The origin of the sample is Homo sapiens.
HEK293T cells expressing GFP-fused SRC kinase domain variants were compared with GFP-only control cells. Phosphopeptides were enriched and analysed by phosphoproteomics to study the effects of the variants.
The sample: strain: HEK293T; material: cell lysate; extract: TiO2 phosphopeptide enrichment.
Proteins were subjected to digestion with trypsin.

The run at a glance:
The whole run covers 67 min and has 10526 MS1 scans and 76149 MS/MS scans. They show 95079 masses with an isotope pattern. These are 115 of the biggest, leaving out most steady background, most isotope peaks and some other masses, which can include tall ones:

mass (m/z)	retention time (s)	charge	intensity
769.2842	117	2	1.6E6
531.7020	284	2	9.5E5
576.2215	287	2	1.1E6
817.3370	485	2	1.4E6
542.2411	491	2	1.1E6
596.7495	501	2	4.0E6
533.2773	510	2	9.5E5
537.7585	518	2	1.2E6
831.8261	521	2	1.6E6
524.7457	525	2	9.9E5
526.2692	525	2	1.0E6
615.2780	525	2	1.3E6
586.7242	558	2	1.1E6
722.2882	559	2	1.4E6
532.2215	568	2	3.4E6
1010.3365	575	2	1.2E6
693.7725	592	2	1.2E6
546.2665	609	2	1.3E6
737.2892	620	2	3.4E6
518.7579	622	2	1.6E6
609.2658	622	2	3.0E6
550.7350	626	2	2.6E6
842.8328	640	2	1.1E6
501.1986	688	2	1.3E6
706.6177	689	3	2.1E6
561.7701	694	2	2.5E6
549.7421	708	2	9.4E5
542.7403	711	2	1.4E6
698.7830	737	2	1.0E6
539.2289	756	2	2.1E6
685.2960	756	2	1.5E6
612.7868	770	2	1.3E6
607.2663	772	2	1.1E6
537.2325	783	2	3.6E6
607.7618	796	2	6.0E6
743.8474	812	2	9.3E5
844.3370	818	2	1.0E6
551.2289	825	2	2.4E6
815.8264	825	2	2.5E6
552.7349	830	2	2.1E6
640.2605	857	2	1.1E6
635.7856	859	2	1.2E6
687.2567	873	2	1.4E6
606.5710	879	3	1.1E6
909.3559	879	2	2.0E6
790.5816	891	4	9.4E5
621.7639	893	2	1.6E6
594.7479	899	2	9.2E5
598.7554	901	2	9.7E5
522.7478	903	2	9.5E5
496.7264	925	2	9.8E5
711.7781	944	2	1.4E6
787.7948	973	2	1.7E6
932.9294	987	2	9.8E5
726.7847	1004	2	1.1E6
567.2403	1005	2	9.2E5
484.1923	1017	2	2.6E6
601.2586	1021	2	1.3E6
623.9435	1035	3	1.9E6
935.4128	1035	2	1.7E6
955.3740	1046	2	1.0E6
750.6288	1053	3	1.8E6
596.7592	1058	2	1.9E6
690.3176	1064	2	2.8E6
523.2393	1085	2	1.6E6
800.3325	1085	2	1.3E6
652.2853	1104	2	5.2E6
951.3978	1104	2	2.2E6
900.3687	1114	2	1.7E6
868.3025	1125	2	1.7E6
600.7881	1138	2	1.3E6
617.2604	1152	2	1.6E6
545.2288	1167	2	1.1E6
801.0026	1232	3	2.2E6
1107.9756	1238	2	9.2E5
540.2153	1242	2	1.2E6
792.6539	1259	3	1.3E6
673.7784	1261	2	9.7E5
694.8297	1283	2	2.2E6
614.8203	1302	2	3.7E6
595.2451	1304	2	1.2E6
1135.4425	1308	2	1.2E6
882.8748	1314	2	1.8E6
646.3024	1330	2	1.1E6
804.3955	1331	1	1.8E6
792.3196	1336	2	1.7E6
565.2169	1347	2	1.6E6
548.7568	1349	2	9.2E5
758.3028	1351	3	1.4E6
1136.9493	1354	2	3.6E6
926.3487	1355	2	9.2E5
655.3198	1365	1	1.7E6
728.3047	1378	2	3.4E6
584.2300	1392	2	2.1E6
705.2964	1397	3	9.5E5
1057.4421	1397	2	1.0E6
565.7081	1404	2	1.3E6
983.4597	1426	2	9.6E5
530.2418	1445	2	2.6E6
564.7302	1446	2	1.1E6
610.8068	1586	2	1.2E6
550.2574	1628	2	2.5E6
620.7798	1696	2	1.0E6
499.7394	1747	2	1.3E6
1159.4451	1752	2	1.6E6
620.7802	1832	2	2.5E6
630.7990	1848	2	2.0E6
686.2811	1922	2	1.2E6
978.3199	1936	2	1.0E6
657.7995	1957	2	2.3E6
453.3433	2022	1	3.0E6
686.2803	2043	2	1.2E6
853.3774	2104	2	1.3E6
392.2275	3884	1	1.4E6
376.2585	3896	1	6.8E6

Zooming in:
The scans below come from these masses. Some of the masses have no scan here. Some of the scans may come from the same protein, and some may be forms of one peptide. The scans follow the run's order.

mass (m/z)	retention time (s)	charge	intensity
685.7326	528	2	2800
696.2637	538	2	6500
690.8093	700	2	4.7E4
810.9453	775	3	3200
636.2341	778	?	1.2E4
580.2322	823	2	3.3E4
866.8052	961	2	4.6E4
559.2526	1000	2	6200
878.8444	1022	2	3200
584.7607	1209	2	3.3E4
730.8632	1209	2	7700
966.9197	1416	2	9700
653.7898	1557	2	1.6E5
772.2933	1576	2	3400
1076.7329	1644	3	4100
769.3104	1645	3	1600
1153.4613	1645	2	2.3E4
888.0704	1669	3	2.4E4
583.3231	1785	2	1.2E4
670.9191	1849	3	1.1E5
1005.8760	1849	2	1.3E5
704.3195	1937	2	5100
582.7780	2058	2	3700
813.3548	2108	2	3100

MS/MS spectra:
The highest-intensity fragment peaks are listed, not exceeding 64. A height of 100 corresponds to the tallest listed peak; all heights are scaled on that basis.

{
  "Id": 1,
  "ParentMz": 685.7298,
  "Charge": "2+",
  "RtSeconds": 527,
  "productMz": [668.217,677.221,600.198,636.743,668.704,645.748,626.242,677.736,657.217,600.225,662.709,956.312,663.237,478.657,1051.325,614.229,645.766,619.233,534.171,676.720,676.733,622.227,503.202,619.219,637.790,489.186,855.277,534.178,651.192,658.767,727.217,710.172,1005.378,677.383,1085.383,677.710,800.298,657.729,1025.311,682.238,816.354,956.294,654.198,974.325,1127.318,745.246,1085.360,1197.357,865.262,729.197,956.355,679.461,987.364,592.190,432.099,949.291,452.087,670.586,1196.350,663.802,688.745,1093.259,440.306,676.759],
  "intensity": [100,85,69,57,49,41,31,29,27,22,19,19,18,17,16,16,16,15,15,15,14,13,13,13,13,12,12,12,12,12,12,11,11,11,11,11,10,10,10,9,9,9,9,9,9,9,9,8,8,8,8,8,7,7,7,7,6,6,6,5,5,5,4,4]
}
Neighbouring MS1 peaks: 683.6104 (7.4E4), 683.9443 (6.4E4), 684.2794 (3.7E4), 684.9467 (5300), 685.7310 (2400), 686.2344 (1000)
Fragment annotation:
prec-NH3(2+)	677.221
y8(2+)	600.198
prec-H3PO4(2+)	636.743
y4	626.242
y9(2+)	657.217
y6	956.312
y6(2+)	478.657
y7-H2O(2+)	534.171
prec-H2O(2+)	676.720
y3	489.186
b6-H2O	727.217
y7	1085.360
b9 M+1	1197.357
b7-NH3	865.262
b9	1196.350
What it could be: {"GNNESY[Phospho]HY[Phospho]AR": "70%", "GNNES[Phospho]YHY[Phospho]AR": "30%"}

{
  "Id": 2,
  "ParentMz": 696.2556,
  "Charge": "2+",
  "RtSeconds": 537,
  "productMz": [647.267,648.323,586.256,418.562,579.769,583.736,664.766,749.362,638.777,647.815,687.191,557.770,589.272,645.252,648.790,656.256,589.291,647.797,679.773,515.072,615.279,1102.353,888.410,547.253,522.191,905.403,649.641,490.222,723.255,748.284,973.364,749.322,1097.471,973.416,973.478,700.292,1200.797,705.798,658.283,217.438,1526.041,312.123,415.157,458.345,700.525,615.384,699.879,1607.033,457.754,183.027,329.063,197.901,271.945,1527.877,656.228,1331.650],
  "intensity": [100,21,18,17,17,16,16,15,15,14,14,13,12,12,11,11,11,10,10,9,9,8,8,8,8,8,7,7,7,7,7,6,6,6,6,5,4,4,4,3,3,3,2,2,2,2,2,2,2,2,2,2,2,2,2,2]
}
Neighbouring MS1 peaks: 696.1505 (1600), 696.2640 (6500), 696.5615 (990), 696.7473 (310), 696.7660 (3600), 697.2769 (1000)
Fragment annotation:
prec-H3PO4(2+)	647.267
b9	1102.353
y5	547.253
y4	490.222
y6-H2O	658.283
What it could be: {"T[Phospho]RS[Phospho]NPEGAEDR": "90%"}

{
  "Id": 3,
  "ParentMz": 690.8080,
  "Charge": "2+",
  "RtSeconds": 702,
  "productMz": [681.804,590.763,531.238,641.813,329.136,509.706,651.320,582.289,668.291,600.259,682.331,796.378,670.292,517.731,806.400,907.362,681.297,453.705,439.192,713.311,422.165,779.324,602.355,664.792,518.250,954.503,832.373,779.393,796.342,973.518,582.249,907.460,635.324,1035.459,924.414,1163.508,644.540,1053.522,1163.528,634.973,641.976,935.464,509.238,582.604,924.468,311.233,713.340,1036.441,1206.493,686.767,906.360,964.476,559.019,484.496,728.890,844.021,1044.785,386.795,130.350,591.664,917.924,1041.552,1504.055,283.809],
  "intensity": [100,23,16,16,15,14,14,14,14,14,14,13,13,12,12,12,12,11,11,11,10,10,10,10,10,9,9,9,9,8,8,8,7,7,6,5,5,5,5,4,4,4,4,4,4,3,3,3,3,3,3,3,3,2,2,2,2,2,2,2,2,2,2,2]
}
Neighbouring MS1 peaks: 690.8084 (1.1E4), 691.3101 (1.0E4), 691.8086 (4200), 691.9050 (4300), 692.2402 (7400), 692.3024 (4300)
Fragment annotation:
prec-H2O(2+)	681.804
y8(2+)	590.763
y3	531.238
prec-H3PO4(2+)	641.813
y4	668.291
b4-H2O	439.192
b6	713.311
y5-NH3	779.324
b7-H2O	832.373
y5	796.342
y8-NH3(2+)	582.249
y7-NH3	1035.459
y6	924.414
y8-NH3	1163.508
b9	1206.493
What it could be: {"EAQQQQHLY[Phospho]R": "99%"}

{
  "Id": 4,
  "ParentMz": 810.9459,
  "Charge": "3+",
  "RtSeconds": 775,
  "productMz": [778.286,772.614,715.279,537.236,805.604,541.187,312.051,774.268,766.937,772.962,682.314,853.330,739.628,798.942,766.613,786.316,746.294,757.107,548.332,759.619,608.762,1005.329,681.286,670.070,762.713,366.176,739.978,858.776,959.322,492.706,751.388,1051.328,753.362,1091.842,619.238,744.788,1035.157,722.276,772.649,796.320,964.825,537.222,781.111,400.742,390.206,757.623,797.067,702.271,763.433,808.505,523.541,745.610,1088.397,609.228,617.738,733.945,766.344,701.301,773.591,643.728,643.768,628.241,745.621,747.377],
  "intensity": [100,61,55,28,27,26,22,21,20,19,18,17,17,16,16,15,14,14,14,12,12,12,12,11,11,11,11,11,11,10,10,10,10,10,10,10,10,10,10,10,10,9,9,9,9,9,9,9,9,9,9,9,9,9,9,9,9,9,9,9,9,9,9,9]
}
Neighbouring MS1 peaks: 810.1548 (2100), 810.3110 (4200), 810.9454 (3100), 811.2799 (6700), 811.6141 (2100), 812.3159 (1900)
Fragment annotation:
prec-H3PO4(3+)	778.286
y7	715.279
y10(2+)	541.187
b14-H3PO4(2+)	774.268
b8	853.330
y8	786.316
b6	681.286
b3	366.176
b15(2+)	858.776
b20-NH3(2+)	1091.842
b7	796.320
y4	390.206
y6	628.241
What it could be: {"HLDGEEDGS[Phospho]SDQS[Phospho]QASGT[Phospho]TGGR": "30%", "HLDGEEDGSS[Phospho]DQS[Phospho]QASGT[Phospho]TGGR": "30%", "HLDGEEDGS[Phospho]SDQS[Phospho]QASGTT[Phospho]GGR": "5%", "HLDGEEDGSS[Phospho]DQS[Phospho]QASGTT[Phospho]GGR": "5%", "another sequence or form": "30%"}

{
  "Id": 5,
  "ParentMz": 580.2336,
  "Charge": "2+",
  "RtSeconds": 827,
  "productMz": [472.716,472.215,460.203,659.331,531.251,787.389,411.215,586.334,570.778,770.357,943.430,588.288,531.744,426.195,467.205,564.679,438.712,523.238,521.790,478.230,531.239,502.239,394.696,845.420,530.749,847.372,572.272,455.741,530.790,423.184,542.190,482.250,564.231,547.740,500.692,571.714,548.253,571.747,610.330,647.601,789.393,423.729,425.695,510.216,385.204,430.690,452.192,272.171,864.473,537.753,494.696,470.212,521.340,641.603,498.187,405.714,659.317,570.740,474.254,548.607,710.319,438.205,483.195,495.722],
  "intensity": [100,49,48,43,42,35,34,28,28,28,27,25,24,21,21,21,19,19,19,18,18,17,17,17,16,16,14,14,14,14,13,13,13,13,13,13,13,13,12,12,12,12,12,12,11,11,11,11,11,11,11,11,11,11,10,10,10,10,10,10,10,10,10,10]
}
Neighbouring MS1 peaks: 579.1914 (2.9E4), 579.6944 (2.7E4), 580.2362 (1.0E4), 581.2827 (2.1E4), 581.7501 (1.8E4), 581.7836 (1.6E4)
Fragment annotation:
y5	659.331
y6	787.389
y6-NH3	770.357
y4	588.288
prec-H3PO4(2+)	531.239
prec-NH3(2+)	571.714
What it could be: {"Y[Phospho]EQAEHFR": "90%"}

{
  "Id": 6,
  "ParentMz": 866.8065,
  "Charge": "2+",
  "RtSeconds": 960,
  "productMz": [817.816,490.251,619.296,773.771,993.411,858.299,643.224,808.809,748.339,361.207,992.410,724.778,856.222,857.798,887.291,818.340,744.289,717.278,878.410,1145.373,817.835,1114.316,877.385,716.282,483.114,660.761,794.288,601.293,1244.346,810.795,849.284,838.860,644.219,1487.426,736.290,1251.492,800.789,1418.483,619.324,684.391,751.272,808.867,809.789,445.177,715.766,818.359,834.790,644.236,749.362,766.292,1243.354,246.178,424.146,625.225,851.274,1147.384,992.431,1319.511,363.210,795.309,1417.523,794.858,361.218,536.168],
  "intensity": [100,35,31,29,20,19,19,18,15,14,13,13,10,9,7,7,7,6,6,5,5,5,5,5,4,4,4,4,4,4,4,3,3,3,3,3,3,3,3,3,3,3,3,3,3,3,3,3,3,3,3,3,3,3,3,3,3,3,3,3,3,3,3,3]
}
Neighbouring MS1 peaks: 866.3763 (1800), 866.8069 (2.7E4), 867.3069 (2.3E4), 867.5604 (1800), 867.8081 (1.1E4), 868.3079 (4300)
Fragment annotation:
prec-H3PO4(2+)	817.816
y5	619.296
prec-NH3(2+)	858.299
prec-H2O(2+)	857.798
b9	1114.316
b12	1487.426
y12-H2O(2+)	800.789
y12(2+)	809.789
What it could be: {"GGTGNWMS[Phospho]Y[Phospho]VNC[Carbamidomethyl]AR": "40%", "GGT[Phospho]GNWMS[Phospho]YVNC[Carbamidomethyl]AR": "20%", "another sequence or form": "40%"}

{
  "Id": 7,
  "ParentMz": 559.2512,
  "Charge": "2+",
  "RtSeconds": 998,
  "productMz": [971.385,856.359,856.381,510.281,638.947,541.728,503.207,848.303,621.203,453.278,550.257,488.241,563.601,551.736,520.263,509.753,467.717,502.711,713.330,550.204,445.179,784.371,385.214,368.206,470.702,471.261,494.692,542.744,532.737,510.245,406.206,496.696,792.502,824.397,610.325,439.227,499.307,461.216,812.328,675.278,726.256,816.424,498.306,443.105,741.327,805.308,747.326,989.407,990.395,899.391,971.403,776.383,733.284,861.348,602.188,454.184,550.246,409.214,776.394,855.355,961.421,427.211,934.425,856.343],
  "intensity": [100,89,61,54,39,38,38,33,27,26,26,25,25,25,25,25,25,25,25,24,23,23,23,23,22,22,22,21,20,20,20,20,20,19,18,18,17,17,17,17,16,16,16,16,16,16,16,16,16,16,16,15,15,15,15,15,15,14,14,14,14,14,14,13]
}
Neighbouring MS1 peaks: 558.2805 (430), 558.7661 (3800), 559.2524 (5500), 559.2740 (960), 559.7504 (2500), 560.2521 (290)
Fragment annotation:
b7	971.385
b6	856.359
y6	848.303
y7(2+)	502.711
b3	385.214
b4	498.306
b5	741.327
y5	733.284
y4-H2O	602.188
prec-H2O(2+)	550.246
What it could be: {"LRDLY[Phospho]DDK": "99%"}

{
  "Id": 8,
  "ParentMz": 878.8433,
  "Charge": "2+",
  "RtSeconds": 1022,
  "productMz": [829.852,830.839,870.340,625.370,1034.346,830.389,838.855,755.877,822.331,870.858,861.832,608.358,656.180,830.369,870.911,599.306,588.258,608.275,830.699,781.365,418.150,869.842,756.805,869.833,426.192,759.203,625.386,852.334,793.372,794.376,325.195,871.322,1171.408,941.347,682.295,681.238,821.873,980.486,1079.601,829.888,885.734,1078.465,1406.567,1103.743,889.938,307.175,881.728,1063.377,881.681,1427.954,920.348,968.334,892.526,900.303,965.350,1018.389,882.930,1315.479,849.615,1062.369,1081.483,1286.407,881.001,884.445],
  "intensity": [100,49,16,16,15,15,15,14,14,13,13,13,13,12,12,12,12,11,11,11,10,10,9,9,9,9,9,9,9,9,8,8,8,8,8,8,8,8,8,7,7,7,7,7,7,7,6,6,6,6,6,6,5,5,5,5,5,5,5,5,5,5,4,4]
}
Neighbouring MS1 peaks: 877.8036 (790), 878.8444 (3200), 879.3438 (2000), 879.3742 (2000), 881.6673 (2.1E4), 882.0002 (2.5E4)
Fragment annotation:
prec-H3PO4(2+)	829.852
prec-NH3(2+)	870.340
y6	625.370
b9-H3PO4	1034.346
b14-H3PO4(2+)	756.805
prec-H2O(2+)	869.833
y10-H3PO4	980.486
y10	1078.465
b11	1286.407
What it could be: {"T[Phospho]HSLC[Carbamidomethyl]NGDS[Phospho]PGPVQK": "55%", "T[Phospho]HS[Phospho]LC[Carbamidomethyl]NGDSPGPVQK": "20%", "THS[Phospho]LC[Carbamidomethyl]NGDS[Phospho]PGPVQK": "15%"}

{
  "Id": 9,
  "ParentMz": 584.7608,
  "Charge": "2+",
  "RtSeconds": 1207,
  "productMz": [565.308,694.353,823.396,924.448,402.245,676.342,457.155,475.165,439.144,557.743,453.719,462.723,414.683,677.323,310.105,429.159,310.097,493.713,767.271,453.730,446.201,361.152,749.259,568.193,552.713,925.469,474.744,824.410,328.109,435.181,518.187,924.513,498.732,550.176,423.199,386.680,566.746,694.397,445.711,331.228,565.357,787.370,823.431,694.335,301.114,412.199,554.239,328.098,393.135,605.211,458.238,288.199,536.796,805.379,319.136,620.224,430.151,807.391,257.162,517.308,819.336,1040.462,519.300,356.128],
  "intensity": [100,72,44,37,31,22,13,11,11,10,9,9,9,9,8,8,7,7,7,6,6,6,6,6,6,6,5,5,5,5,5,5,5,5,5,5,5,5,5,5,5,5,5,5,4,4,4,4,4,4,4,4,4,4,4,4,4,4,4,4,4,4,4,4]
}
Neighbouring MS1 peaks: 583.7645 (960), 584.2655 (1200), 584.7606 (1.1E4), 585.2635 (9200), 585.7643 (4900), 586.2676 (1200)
Fragment annotation:
y4	565.308
y5	694.353
y6	823.396
y7	924.448
y3	402.245
y5-H2O	676.342
b4-H2O	457.155
b4	475.165
y7-H2O(2+)	453.719
y7(2+)	462.723
y5-NH3	677.323
b6	767.271
b6-H2O	749.259
b3-H2O	328.109
y6(2+)	412.199
y2	288.199
y6-H2O	805.379
What it could be: {"EDTEEYNLR": "99%"}

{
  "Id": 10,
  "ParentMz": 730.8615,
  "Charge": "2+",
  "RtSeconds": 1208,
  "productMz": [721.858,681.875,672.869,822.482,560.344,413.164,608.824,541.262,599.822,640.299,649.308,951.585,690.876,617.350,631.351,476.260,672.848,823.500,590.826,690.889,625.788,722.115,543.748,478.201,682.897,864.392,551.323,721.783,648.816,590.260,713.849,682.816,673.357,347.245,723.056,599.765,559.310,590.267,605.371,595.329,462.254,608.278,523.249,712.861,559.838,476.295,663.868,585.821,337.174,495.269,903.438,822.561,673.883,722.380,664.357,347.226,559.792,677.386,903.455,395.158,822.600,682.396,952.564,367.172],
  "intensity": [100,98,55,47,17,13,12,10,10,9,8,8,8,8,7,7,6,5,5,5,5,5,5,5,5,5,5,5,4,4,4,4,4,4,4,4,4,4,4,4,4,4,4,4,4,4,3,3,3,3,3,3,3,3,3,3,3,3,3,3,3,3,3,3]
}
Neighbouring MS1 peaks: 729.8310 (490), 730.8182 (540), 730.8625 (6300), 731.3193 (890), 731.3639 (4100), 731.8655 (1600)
Fragment annotation:
prec-H2O(2+)	721.858
prec-H3PO4(2+)	681.875
y8	822.482
b4-H3PO4	413.164
y11(2+)	608.824
b5-H3PO4	541.262
y11-H2O(2+)	599.822
y12-H3PO4(2+)	617.350
int. PGAHL	476.260
b12-H2O(2+)	648.816
b11-NH3(2+)	599.765
b11(2+)	608.278
y11-H3PO4(2+)	559.838
b9-H3PO4	903.438
y3	347.226
What it could be: {"EDS[Phospho]VKPGAHLTVK": "99%"}

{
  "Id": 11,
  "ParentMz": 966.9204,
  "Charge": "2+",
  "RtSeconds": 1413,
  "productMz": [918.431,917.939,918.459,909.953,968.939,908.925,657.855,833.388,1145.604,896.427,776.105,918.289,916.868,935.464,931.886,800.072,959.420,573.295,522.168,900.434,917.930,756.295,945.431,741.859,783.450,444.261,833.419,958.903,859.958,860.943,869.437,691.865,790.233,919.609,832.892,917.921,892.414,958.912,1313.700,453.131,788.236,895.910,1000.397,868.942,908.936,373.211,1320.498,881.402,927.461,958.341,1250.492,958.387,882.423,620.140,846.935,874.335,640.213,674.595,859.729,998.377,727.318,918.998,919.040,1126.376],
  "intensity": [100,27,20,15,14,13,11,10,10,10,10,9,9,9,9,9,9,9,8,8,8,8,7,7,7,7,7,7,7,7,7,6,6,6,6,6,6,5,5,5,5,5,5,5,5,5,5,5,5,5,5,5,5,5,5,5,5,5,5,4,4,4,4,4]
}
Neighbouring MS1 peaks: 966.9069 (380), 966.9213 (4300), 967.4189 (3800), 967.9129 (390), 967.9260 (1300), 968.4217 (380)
Fragment annotation:
y8-NH3	918.431
y15(2+) M+1	833.388
y10	1145.604
y8	935.464
y5	573.295
b5-H3PO4	522.168
prec-H3PO4(2+)	917.930
y4	444.261
y13-H3PO4(2+)	691.865
y15(2+)	832.892
y12	1313.700
b4	453.131
b7	788.236
prec-NH3(2+)	958.387
b5	620.140
b9	998.377
What it could be: {"TS[Phospho]PSS[Phospho]PAPLPHQEATPR": "75%", "T[Phospho]SPSS[Phospho]PAPLPHQEATPR": "10%", "another sequence or form": "15%"}

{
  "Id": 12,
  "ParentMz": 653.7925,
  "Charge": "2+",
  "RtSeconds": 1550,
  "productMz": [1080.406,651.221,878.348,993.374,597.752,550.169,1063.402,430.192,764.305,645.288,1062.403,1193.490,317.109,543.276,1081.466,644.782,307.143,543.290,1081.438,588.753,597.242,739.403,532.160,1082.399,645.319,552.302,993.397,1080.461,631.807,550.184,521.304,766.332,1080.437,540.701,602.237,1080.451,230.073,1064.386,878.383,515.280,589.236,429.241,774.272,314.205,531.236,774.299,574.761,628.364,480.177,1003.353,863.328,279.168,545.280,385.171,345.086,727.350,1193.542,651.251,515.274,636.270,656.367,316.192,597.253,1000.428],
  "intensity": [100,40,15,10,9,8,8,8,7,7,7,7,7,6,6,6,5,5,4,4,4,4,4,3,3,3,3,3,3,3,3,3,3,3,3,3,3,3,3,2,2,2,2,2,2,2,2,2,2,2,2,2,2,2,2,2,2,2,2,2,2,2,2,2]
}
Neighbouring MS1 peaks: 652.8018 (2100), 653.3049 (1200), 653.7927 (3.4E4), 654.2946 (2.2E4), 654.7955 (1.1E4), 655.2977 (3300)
Fragment annotation:
y8	1080.406
y4	651.221
y6	878.348
y7	993.374
y3	550.169
y8-H2O M+1	1063.402
int. ISDN	430.192
y5	764.305
prec-H2O(2+) M+1	645.288
y8-H2O	1062.403
y9	1193.490
int. SDN	317.109
b5	543.276
prec-H2O(2+)	644.782
y2	307.143
b7-H2O	739.403
y3-H2O	532.160
y8(2+)	540.701
a5	515.280
b3	314.205
a6	628.364
int. TY[Phospho]	345.086
b6	656.367
y9(2+)	597.253
b8	1000.428
What it could be: {"IISDNLTY[Phospho]C[Carbamidomethyl]K": "99%"}

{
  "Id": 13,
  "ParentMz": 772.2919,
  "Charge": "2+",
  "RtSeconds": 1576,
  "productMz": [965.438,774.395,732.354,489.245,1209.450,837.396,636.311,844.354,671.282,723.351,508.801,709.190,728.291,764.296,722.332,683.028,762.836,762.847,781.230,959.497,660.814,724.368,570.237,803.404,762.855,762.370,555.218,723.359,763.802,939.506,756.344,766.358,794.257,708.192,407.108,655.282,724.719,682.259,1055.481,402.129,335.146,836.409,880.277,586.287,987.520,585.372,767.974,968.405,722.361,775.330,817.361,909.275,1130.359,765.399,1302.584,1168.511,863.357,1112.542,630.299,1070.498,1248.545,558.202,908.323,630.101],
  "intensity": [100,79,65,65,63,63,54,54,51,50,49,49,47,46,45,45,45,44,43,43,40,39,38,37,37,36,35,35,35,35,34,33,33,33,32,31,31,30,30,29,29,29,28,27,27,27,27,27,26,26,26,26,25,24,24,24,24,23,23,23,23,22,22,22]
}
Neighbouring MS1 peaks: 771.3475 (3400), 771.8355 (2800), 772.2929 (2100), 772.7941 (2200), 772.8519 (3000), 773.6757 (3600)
Fragment annotation:
y8	965.438
y4	489.245
y5	636.311
b5	708.192
What it could be: {"DGYY[Phospho]EAEFGQER": "70%", "DGY[Phospho]YEAEFGQER": "20%"}

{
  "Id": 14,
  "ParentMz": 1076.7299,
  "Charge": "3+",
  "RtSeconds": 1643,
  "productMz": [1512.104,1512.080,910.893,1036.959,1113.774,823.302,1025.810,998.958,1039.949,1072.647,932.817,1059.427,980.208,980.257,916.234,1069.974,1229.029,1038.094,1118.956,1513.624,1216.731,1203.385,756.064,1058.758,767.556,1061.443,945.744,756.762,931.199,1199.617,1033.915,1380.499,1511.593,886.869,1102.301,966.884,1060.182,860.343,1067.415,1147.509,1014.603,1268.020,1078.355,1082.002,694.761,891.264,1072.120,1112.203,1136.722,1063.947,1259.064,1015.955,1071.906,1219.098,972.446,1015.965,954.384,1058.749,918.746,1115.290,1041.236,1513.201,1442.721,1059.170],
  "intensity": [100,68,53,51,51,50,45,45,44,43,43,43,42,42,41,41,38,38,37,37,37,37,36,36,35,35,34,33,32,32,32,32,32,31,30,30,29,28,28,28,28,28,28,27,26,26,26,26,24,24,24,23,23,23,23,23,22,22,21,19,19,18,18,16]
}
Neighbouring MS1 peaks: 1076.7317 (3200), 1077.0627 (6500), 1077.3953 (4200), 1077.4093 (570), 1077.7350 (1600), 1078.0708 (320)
Fragment annotation: nothing assigned
What it could be: no reliable match

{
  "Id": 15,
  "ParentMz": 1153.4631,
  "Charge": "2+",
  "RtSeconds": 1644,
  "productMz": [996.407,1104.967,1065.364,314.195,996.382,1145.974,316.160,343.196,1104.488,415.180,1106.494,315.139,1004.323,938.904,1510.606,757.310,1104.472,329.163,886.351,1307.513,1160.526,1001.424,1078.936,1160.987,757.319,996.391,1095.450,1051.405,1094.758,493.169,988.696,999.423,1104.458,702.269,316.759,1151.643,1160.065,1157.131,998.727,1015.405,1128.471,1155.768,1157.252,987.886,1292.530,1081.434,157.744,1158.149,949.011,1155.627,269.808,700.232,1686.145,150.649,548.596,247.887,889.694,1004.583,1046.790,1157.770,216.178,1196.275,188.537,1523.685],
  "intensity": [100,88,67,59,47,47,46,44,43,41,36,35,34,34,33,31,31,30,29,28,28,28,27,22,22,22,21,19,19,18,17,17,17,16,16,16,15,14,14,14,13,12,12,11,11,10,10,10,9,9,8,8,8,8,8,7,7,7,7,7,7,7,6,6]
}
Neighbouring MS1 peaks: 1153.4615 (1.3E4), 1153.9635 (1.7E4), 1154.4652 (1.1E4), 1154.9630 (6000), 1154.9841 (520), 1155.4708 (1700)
Fragment annotation:
y3-NH3	343.196
b2	315.139
prec-H3PO4(2+)	1104.472
b7	886.351
b10	1307.513
b6	757.319
y17(2+)	996.391
y18-H2O(2+)	1051.405
y9	999.423
y12-NH3(2+)	702.269
b8	1015.405
y10	1128.471
y17-NH3(2+)	987.886
What it could be: {"WQPDTEEEYEDSS[Phospho]GNVVNK": "55%", "WQPDTEEEYEDS[Phospho]SGNVVNK": "30%"}

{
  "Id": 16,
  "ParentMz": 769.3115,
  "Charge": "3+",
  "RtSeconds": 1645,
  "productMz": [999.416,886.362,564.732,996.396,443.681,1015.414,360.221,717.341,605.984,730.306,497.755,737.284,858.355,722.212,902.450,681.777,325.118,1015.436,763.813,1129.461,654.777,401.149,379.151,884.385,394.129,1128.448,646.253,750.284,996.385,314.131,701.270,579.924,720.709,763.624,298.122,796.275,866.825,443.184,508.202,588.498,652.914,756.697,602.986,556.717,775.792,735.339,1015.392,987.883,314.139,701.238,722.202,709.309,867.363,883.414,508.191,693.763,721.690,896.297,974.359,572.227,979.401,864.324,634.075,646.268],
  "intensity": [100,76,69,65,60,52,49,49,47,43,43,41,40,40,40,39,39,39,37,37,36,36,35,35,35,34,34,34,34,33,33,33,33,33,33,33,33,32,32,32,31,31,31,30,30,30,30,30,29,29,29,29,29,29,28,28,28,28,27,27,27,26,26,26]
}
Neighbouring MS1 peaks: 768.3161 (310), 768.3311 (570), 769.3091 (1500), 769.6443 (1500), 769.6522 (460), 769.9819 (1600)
Fragment annotation:
y9	999.416
b7	886.362
y10(2+)	564.732
y17(2+)	996.396
y3	360.221
y10 M+1	1129.461
y8	884.385
y10	1128.448
prec-NH3(3+)	763.624
b2-NH3	298.122
b8	1015.392
y17-NH3(2+)	987.883
y8-NH3	867.363
y11(2+)	646.268
What it could be: {"WQPDTEEEYEDSS[Phospho]GNVVNK": "65%", "WQPDTEEEYEDS[Phospho]SGNVVNK": "25%"}

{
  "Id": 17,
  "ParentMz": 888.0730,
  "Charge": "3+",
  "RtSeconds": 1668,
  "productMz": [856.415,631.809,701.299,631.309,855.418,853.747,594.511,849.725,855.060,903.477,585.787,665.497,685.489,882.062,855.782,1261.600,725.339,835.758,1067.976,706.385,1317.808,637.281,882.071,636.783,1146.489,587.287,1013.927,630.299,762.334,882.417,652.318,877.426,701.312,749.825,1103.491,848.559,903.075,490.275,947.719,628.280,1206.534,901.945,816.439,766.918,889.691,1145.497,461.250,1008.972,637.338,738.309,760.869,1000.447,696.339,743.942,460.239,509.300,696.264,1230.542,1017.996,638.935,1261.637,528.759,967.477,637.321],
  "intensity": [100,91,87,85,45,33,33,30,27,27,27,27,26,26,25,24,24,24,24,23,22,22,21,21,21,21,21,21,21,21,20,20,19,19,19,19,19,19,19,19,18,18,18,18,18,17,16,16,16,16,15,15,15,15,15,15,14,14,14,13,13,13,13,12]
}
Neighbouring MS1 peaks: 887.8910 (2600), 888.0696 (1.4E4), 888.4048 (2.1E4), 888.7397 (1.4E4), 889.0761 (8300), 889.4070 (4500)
Fragment annotation:
y12(2+) M+1	631.809
b11(2+)	701.299
y12(2+)	631.309
prec-H3PO4(3+)	855.418
y9	903.477
prec-H2O(3+)	882.062
y12	1261.600
b10(2+) M+1	637.281
b10(2+)	636.783
b11-H3PO4(2+)	652.318
b12(2+)	749.825
b4-H2O	490.275
y21(2+)	1206.534
y8	816.439
b20(2+)	1145.497
b5	637.338
y4	460.239
What it could be: {"HIKEEPLS[Phospho]EEEPC[Carbamidomethyl]TSTAIASPEK": "90%"}

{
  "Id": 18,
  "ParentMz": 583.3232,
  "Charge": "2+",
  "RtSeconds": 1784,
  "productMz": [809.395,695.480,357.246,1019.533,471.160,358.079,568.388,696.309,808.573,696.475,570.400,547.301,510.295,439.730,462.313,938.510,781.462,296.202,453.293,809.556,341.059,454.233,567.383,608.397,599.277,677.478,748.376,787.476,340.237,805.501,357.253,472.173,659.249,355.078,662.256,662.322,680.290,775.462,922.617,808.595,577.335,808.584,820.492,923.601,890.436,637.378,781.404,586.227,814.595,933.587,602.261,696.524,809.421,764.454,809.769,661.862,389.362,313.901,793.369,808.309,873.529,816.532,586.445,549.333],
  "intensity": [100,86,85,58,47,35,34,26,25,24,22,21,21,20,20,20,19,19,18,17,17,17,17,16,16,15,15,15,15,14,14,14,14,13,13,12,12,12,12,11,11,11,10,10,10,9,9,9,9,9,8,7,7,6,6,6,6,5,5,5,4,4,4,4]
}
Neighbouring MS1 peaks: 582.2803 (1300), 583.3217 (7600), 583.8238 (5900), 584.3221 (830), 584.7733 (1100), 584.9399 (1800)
Fragment annotation:
b6	809.395
y6	695.480
b8	1019.533
b3	471.160
b2	358.079
b5	696.309
y7	808.573
y8-NH3(2+)	453.293
b2-NH3	341.059
y5	567.383
y3	357.253
y8	922.617
a6	781.404
What it could be: {"Y[Phospho]NLKPIPLK": "99%"}

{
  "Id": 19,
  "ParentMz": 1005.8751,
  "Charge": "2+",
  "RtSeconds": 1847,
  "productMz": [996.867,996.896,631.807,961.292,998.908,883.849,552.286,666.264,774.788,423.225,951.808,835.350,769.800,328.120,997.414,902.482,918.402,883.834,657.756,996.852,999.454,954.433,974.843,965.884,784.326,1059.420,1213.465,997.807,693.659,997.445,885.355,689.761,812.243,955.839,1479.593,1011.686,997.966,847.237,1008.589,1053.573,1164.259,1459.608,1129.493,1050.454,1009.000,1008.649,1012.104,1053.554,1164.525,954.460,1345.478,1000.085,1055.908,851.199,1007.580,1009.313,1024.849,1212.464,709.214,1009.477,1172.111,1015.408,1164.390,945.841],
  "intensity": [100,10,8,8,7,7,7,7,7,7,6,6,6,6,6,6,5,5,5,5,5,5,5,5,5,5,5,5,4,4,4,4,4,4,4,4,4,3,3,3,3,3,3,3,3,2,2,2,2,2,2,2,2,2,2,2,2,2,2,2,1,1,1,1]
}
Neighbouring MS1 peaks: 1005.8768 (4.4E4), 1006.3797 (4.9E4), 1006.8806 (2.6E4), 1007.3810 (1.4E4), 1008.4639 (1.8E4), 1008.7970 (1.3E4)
Fragment annotation:
prec-H2O(2+)	996.867
b7	961.292
y4	666.264
y3	423.225
b3-H2O	328.120
y12(2+)	883.834
b9-NH3	1213.465
b6	847.237
y7	1050.454
y8	1164.525
b10	1345.478
b9-H2O	1212.464
What it could be: {"EDTEEY[Phospho]NLRDY[Phospho]FEK": "90%"}

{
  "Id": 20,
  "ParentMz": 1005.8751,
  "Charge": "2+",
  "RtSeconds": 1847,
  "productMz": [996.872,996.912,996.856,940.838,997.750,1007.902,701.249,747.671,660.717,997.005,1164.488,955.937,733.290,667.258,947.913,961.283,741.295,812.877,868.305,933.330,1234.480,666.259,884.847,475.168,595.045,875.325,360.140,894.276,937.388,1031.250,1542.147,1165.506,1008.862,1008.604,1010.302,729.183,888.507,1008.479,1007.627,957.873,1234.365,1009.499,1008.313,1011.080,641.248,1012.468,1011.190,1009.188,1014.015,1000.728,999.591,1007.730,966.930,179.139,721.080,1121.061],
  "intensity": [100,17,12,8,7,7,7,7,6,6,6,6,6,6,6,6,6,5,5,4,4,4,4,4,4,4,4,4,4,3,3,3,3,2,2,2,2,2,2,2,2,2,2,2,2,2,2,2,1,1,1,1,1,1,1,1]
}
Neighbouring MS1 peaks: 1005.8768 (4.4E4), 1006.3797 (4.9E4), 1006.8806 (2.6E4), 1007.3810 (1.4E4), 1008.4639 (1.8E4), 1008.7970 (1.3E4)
Fragment annotation:
prec-H2O(2+)	996.872
b7	961.283
b12(2+)	868.305
y4	666.259
b4	475.168
y12-NH3(2+)	875.325
int. TEE	360.140
y6	937.388
What it could be: {"EDTEEY[Phospho]NLRDY[Phospho]FEK": "90%"}

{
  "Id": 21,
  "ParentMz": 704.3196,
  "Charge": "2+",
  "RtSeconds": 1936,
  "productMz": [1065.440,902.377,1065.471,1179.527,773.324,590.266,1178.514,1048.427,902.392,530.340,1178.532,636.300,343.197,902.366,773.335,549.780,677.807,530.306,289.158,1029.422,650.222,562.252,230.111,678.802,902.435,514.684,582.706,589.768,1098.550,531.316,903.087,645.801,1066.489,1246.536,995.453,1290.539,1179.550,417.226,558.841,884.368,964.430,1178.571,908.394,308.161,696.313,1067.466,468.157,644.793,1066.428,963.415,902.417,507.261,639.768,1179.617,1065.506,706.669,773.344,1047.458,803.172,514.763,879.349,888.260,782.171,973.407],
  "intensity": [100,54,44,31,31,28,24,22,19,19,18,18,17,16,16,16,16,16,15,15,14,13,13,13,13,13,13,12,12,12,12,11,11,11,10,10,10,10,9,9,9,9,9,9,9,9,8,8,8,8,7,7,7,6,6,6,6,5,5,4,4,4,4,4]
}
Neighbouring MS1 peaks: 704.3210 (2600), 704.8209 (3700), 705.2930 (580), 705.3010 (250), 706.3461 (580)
Fragment annotation:
y7	1065.440
y6	902.377
y7-NH3	1048.427
y8	1178.532
b3	343.197
y5	773.335
y4	530.306
y2	289.158
b2	230.111
y8(2+)	589.768
y3	417.226
y6-H2O	884.368
y9-H2O(2+)	644.793
b7-H2O	973.407
What it could be: {"TQLYEY[Phospho]LQNR": "99%"}

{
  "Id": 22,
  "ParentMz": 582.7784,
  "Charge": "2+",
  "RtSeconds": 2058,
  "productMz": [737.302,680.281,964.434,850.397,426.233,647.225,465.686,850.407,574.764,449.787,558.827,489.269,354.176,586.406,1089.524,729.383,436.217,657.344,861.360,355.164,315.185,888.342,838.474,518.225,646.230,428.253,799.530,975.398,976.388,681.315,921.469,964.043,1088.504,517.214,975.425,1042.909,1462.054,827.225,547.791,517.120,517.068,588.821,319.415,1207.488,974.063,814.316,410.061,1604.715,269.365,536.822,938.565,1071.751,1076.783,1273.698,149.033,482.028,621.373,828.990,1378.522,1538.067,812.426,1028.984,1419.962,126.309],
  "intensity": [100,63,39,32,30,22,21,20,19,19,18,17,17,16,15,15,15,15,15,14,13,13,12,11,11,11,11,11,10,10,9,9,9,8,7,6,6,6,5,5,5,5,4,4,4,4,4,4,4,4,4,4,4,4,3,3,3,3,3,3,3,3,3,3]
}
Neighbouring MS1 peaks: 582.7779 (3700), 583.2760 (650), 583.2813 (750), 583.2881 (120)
Fragment annotation:
y5	737.302
y4	680.281
y7	964.434
y6	850.397
b7-H2O	729.383
b4	428.253
y3	517.214
What it could be: {"SLNLGYVY[Phospho]R": "95%"}

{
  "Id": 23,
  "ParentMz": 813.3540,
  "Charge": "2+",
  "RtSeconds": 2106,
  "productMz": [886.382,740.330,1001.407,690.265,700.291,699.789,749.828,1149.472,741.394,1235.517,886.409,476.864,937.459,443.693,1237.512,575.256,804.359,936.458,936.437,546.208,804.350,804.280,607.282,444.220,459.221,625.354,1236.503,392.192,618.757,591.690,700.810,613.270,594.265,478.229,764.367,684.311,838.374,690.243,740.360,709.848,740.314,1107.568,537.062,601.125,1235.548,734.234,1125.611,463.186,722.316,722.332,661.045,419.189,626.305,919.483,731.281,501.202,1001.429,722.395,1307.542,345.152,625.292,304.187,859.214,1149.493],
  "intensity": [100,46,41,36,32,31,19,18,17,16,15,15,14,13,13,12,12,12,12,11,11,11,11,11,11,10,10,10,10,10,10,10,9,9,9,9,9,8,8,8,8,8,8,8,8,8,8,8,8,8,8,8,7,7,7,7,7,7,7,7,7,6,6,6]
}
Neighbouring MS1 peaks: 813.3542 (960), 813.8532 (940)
Fragment annotation:
y7	886.382
b7	740.330
y8	1001.407
y5	690.265
y11(2+) M+1	700.291
y11(2+)	699.789
y10	1235.517
y7(2+)	443.693
b9	936.437
y3	546.208
prec-H2O(2+)	804.350
b6-H2O	607.282
int. FDPV	459.221
b5	478.229
prec-H3PO4(2+)	764.367
y12-H2O(2+)	740.314
b7-H2O	722.316
y8(2+)	501.202
b6	625.292
What it could be: {"GAVYSFDPVGSY[Phospho]QR": "99%"}

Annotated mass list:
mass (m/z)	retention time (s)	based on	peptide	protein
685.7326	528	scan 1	GNNESY[Phospho]HY[Phospho]AR (site uncertain)	GBE1
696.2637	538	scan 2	T[Phospho]RS[Phospho]NPEGAEDR	BABAM1
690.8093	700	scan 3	EAQQQQHLY[Phospho]R	CREBBP
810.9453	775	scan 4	HLDGEEDGS[Phospho]SDQS[Phospho]QASGT[Phospho]TGGR (only a guess)	MAGED2, if the peptide is right
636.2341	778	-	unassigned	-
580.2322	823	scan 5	Y[Phospho]EQAEHFR	NPHP3
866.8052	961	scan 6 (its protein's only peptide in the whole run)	GGTGNWMS[Phospho]Y[Phospho]VNC[Carbamidomethyl]AR (only a guess)	PRDM14, if the peptide is right (rests on one peptide)
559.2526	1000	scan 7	LRDLY[Phospho]DDK	SF3A3
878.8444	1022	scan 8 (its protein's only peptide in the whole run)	T[Phospho]HSLC[Carbamidomethyl]NGDS[Phospho]PGPVQK (site uncertain)	KAZN (rests on one peptide)
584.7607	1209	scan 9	EDTEEYNLR	HNRNPA3
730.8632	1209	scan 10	EDS[Phospho]VKPGAHLTVK	HNRNPA3
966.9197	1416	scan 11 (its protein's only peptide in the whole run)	TS[Phospho]PSS[Phospho]PAPLPHQEATPR (uncertain)	SLC4A2, if the peptide is right (rests on one peptide)
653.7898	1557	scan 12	IISDNLTY[Phospho]C[Carbamidomethyl]K	NOP58
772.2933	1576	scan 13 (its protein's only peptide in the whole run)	DGYY[Phospho]EAEFGQER (site uncertain)	REL (rests on one peptide)
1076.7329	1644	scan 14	unassigned	-
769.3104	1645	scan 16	WQPDTEEEYEDSS[Phospho]GNVVNK (site uncertain)	SF3A3
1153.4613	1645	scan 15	WQPDTEEEYEDSS[Phospho]GNVVNK (site uncertain)	SF3A3
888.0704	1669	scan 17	HIKEEPLS[Phospho]EEEPC[Carbamidomethyl]TSTAIASPEK	NOP58
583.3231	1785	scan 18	Y[Phospho]NLKPIPLK	PPP1R10
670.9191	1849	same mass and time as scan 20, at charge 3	EDTEEY[Phospho]NLRDY[Phospho]FEK	HNRNPA3
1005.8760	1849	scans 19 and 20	EDTEEY[Phospho]NLRDY[Phospho]FEK	HNRNPA3
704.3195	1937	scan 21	TQLYEY[Phospho]LQNR	NOP58
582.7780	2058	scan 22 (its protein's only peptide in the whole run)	SLNLGYVY[Phospho]R	MIS18A (rests on one peptide)
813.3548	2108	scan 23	GAVYSFDPVGSY[Phospho]QR	PSMB1

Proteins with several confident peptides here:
- Scans 7, 15 and 16: 2 peptides of Splicing factor 3A subunit 3 (SF3A3, Q12874). These scans cover residues 57-64 and 471-489 of its 501 residues.
- Scans 9, 10, 19 and 20: 3 peptides of Heterogeneous nuclear ribonucleoprotein A3 (HNRNPA3, P51991). These scans cover residues 114-126 and 135-148 of its 378 residues.
- Scans 12, 17 and 21: 3 peptides of Nucleolar protein 58 (NOP58, Q9Y2X3). These scans cover residues 197-206, 269-278 and 495-517 of its 529 residues.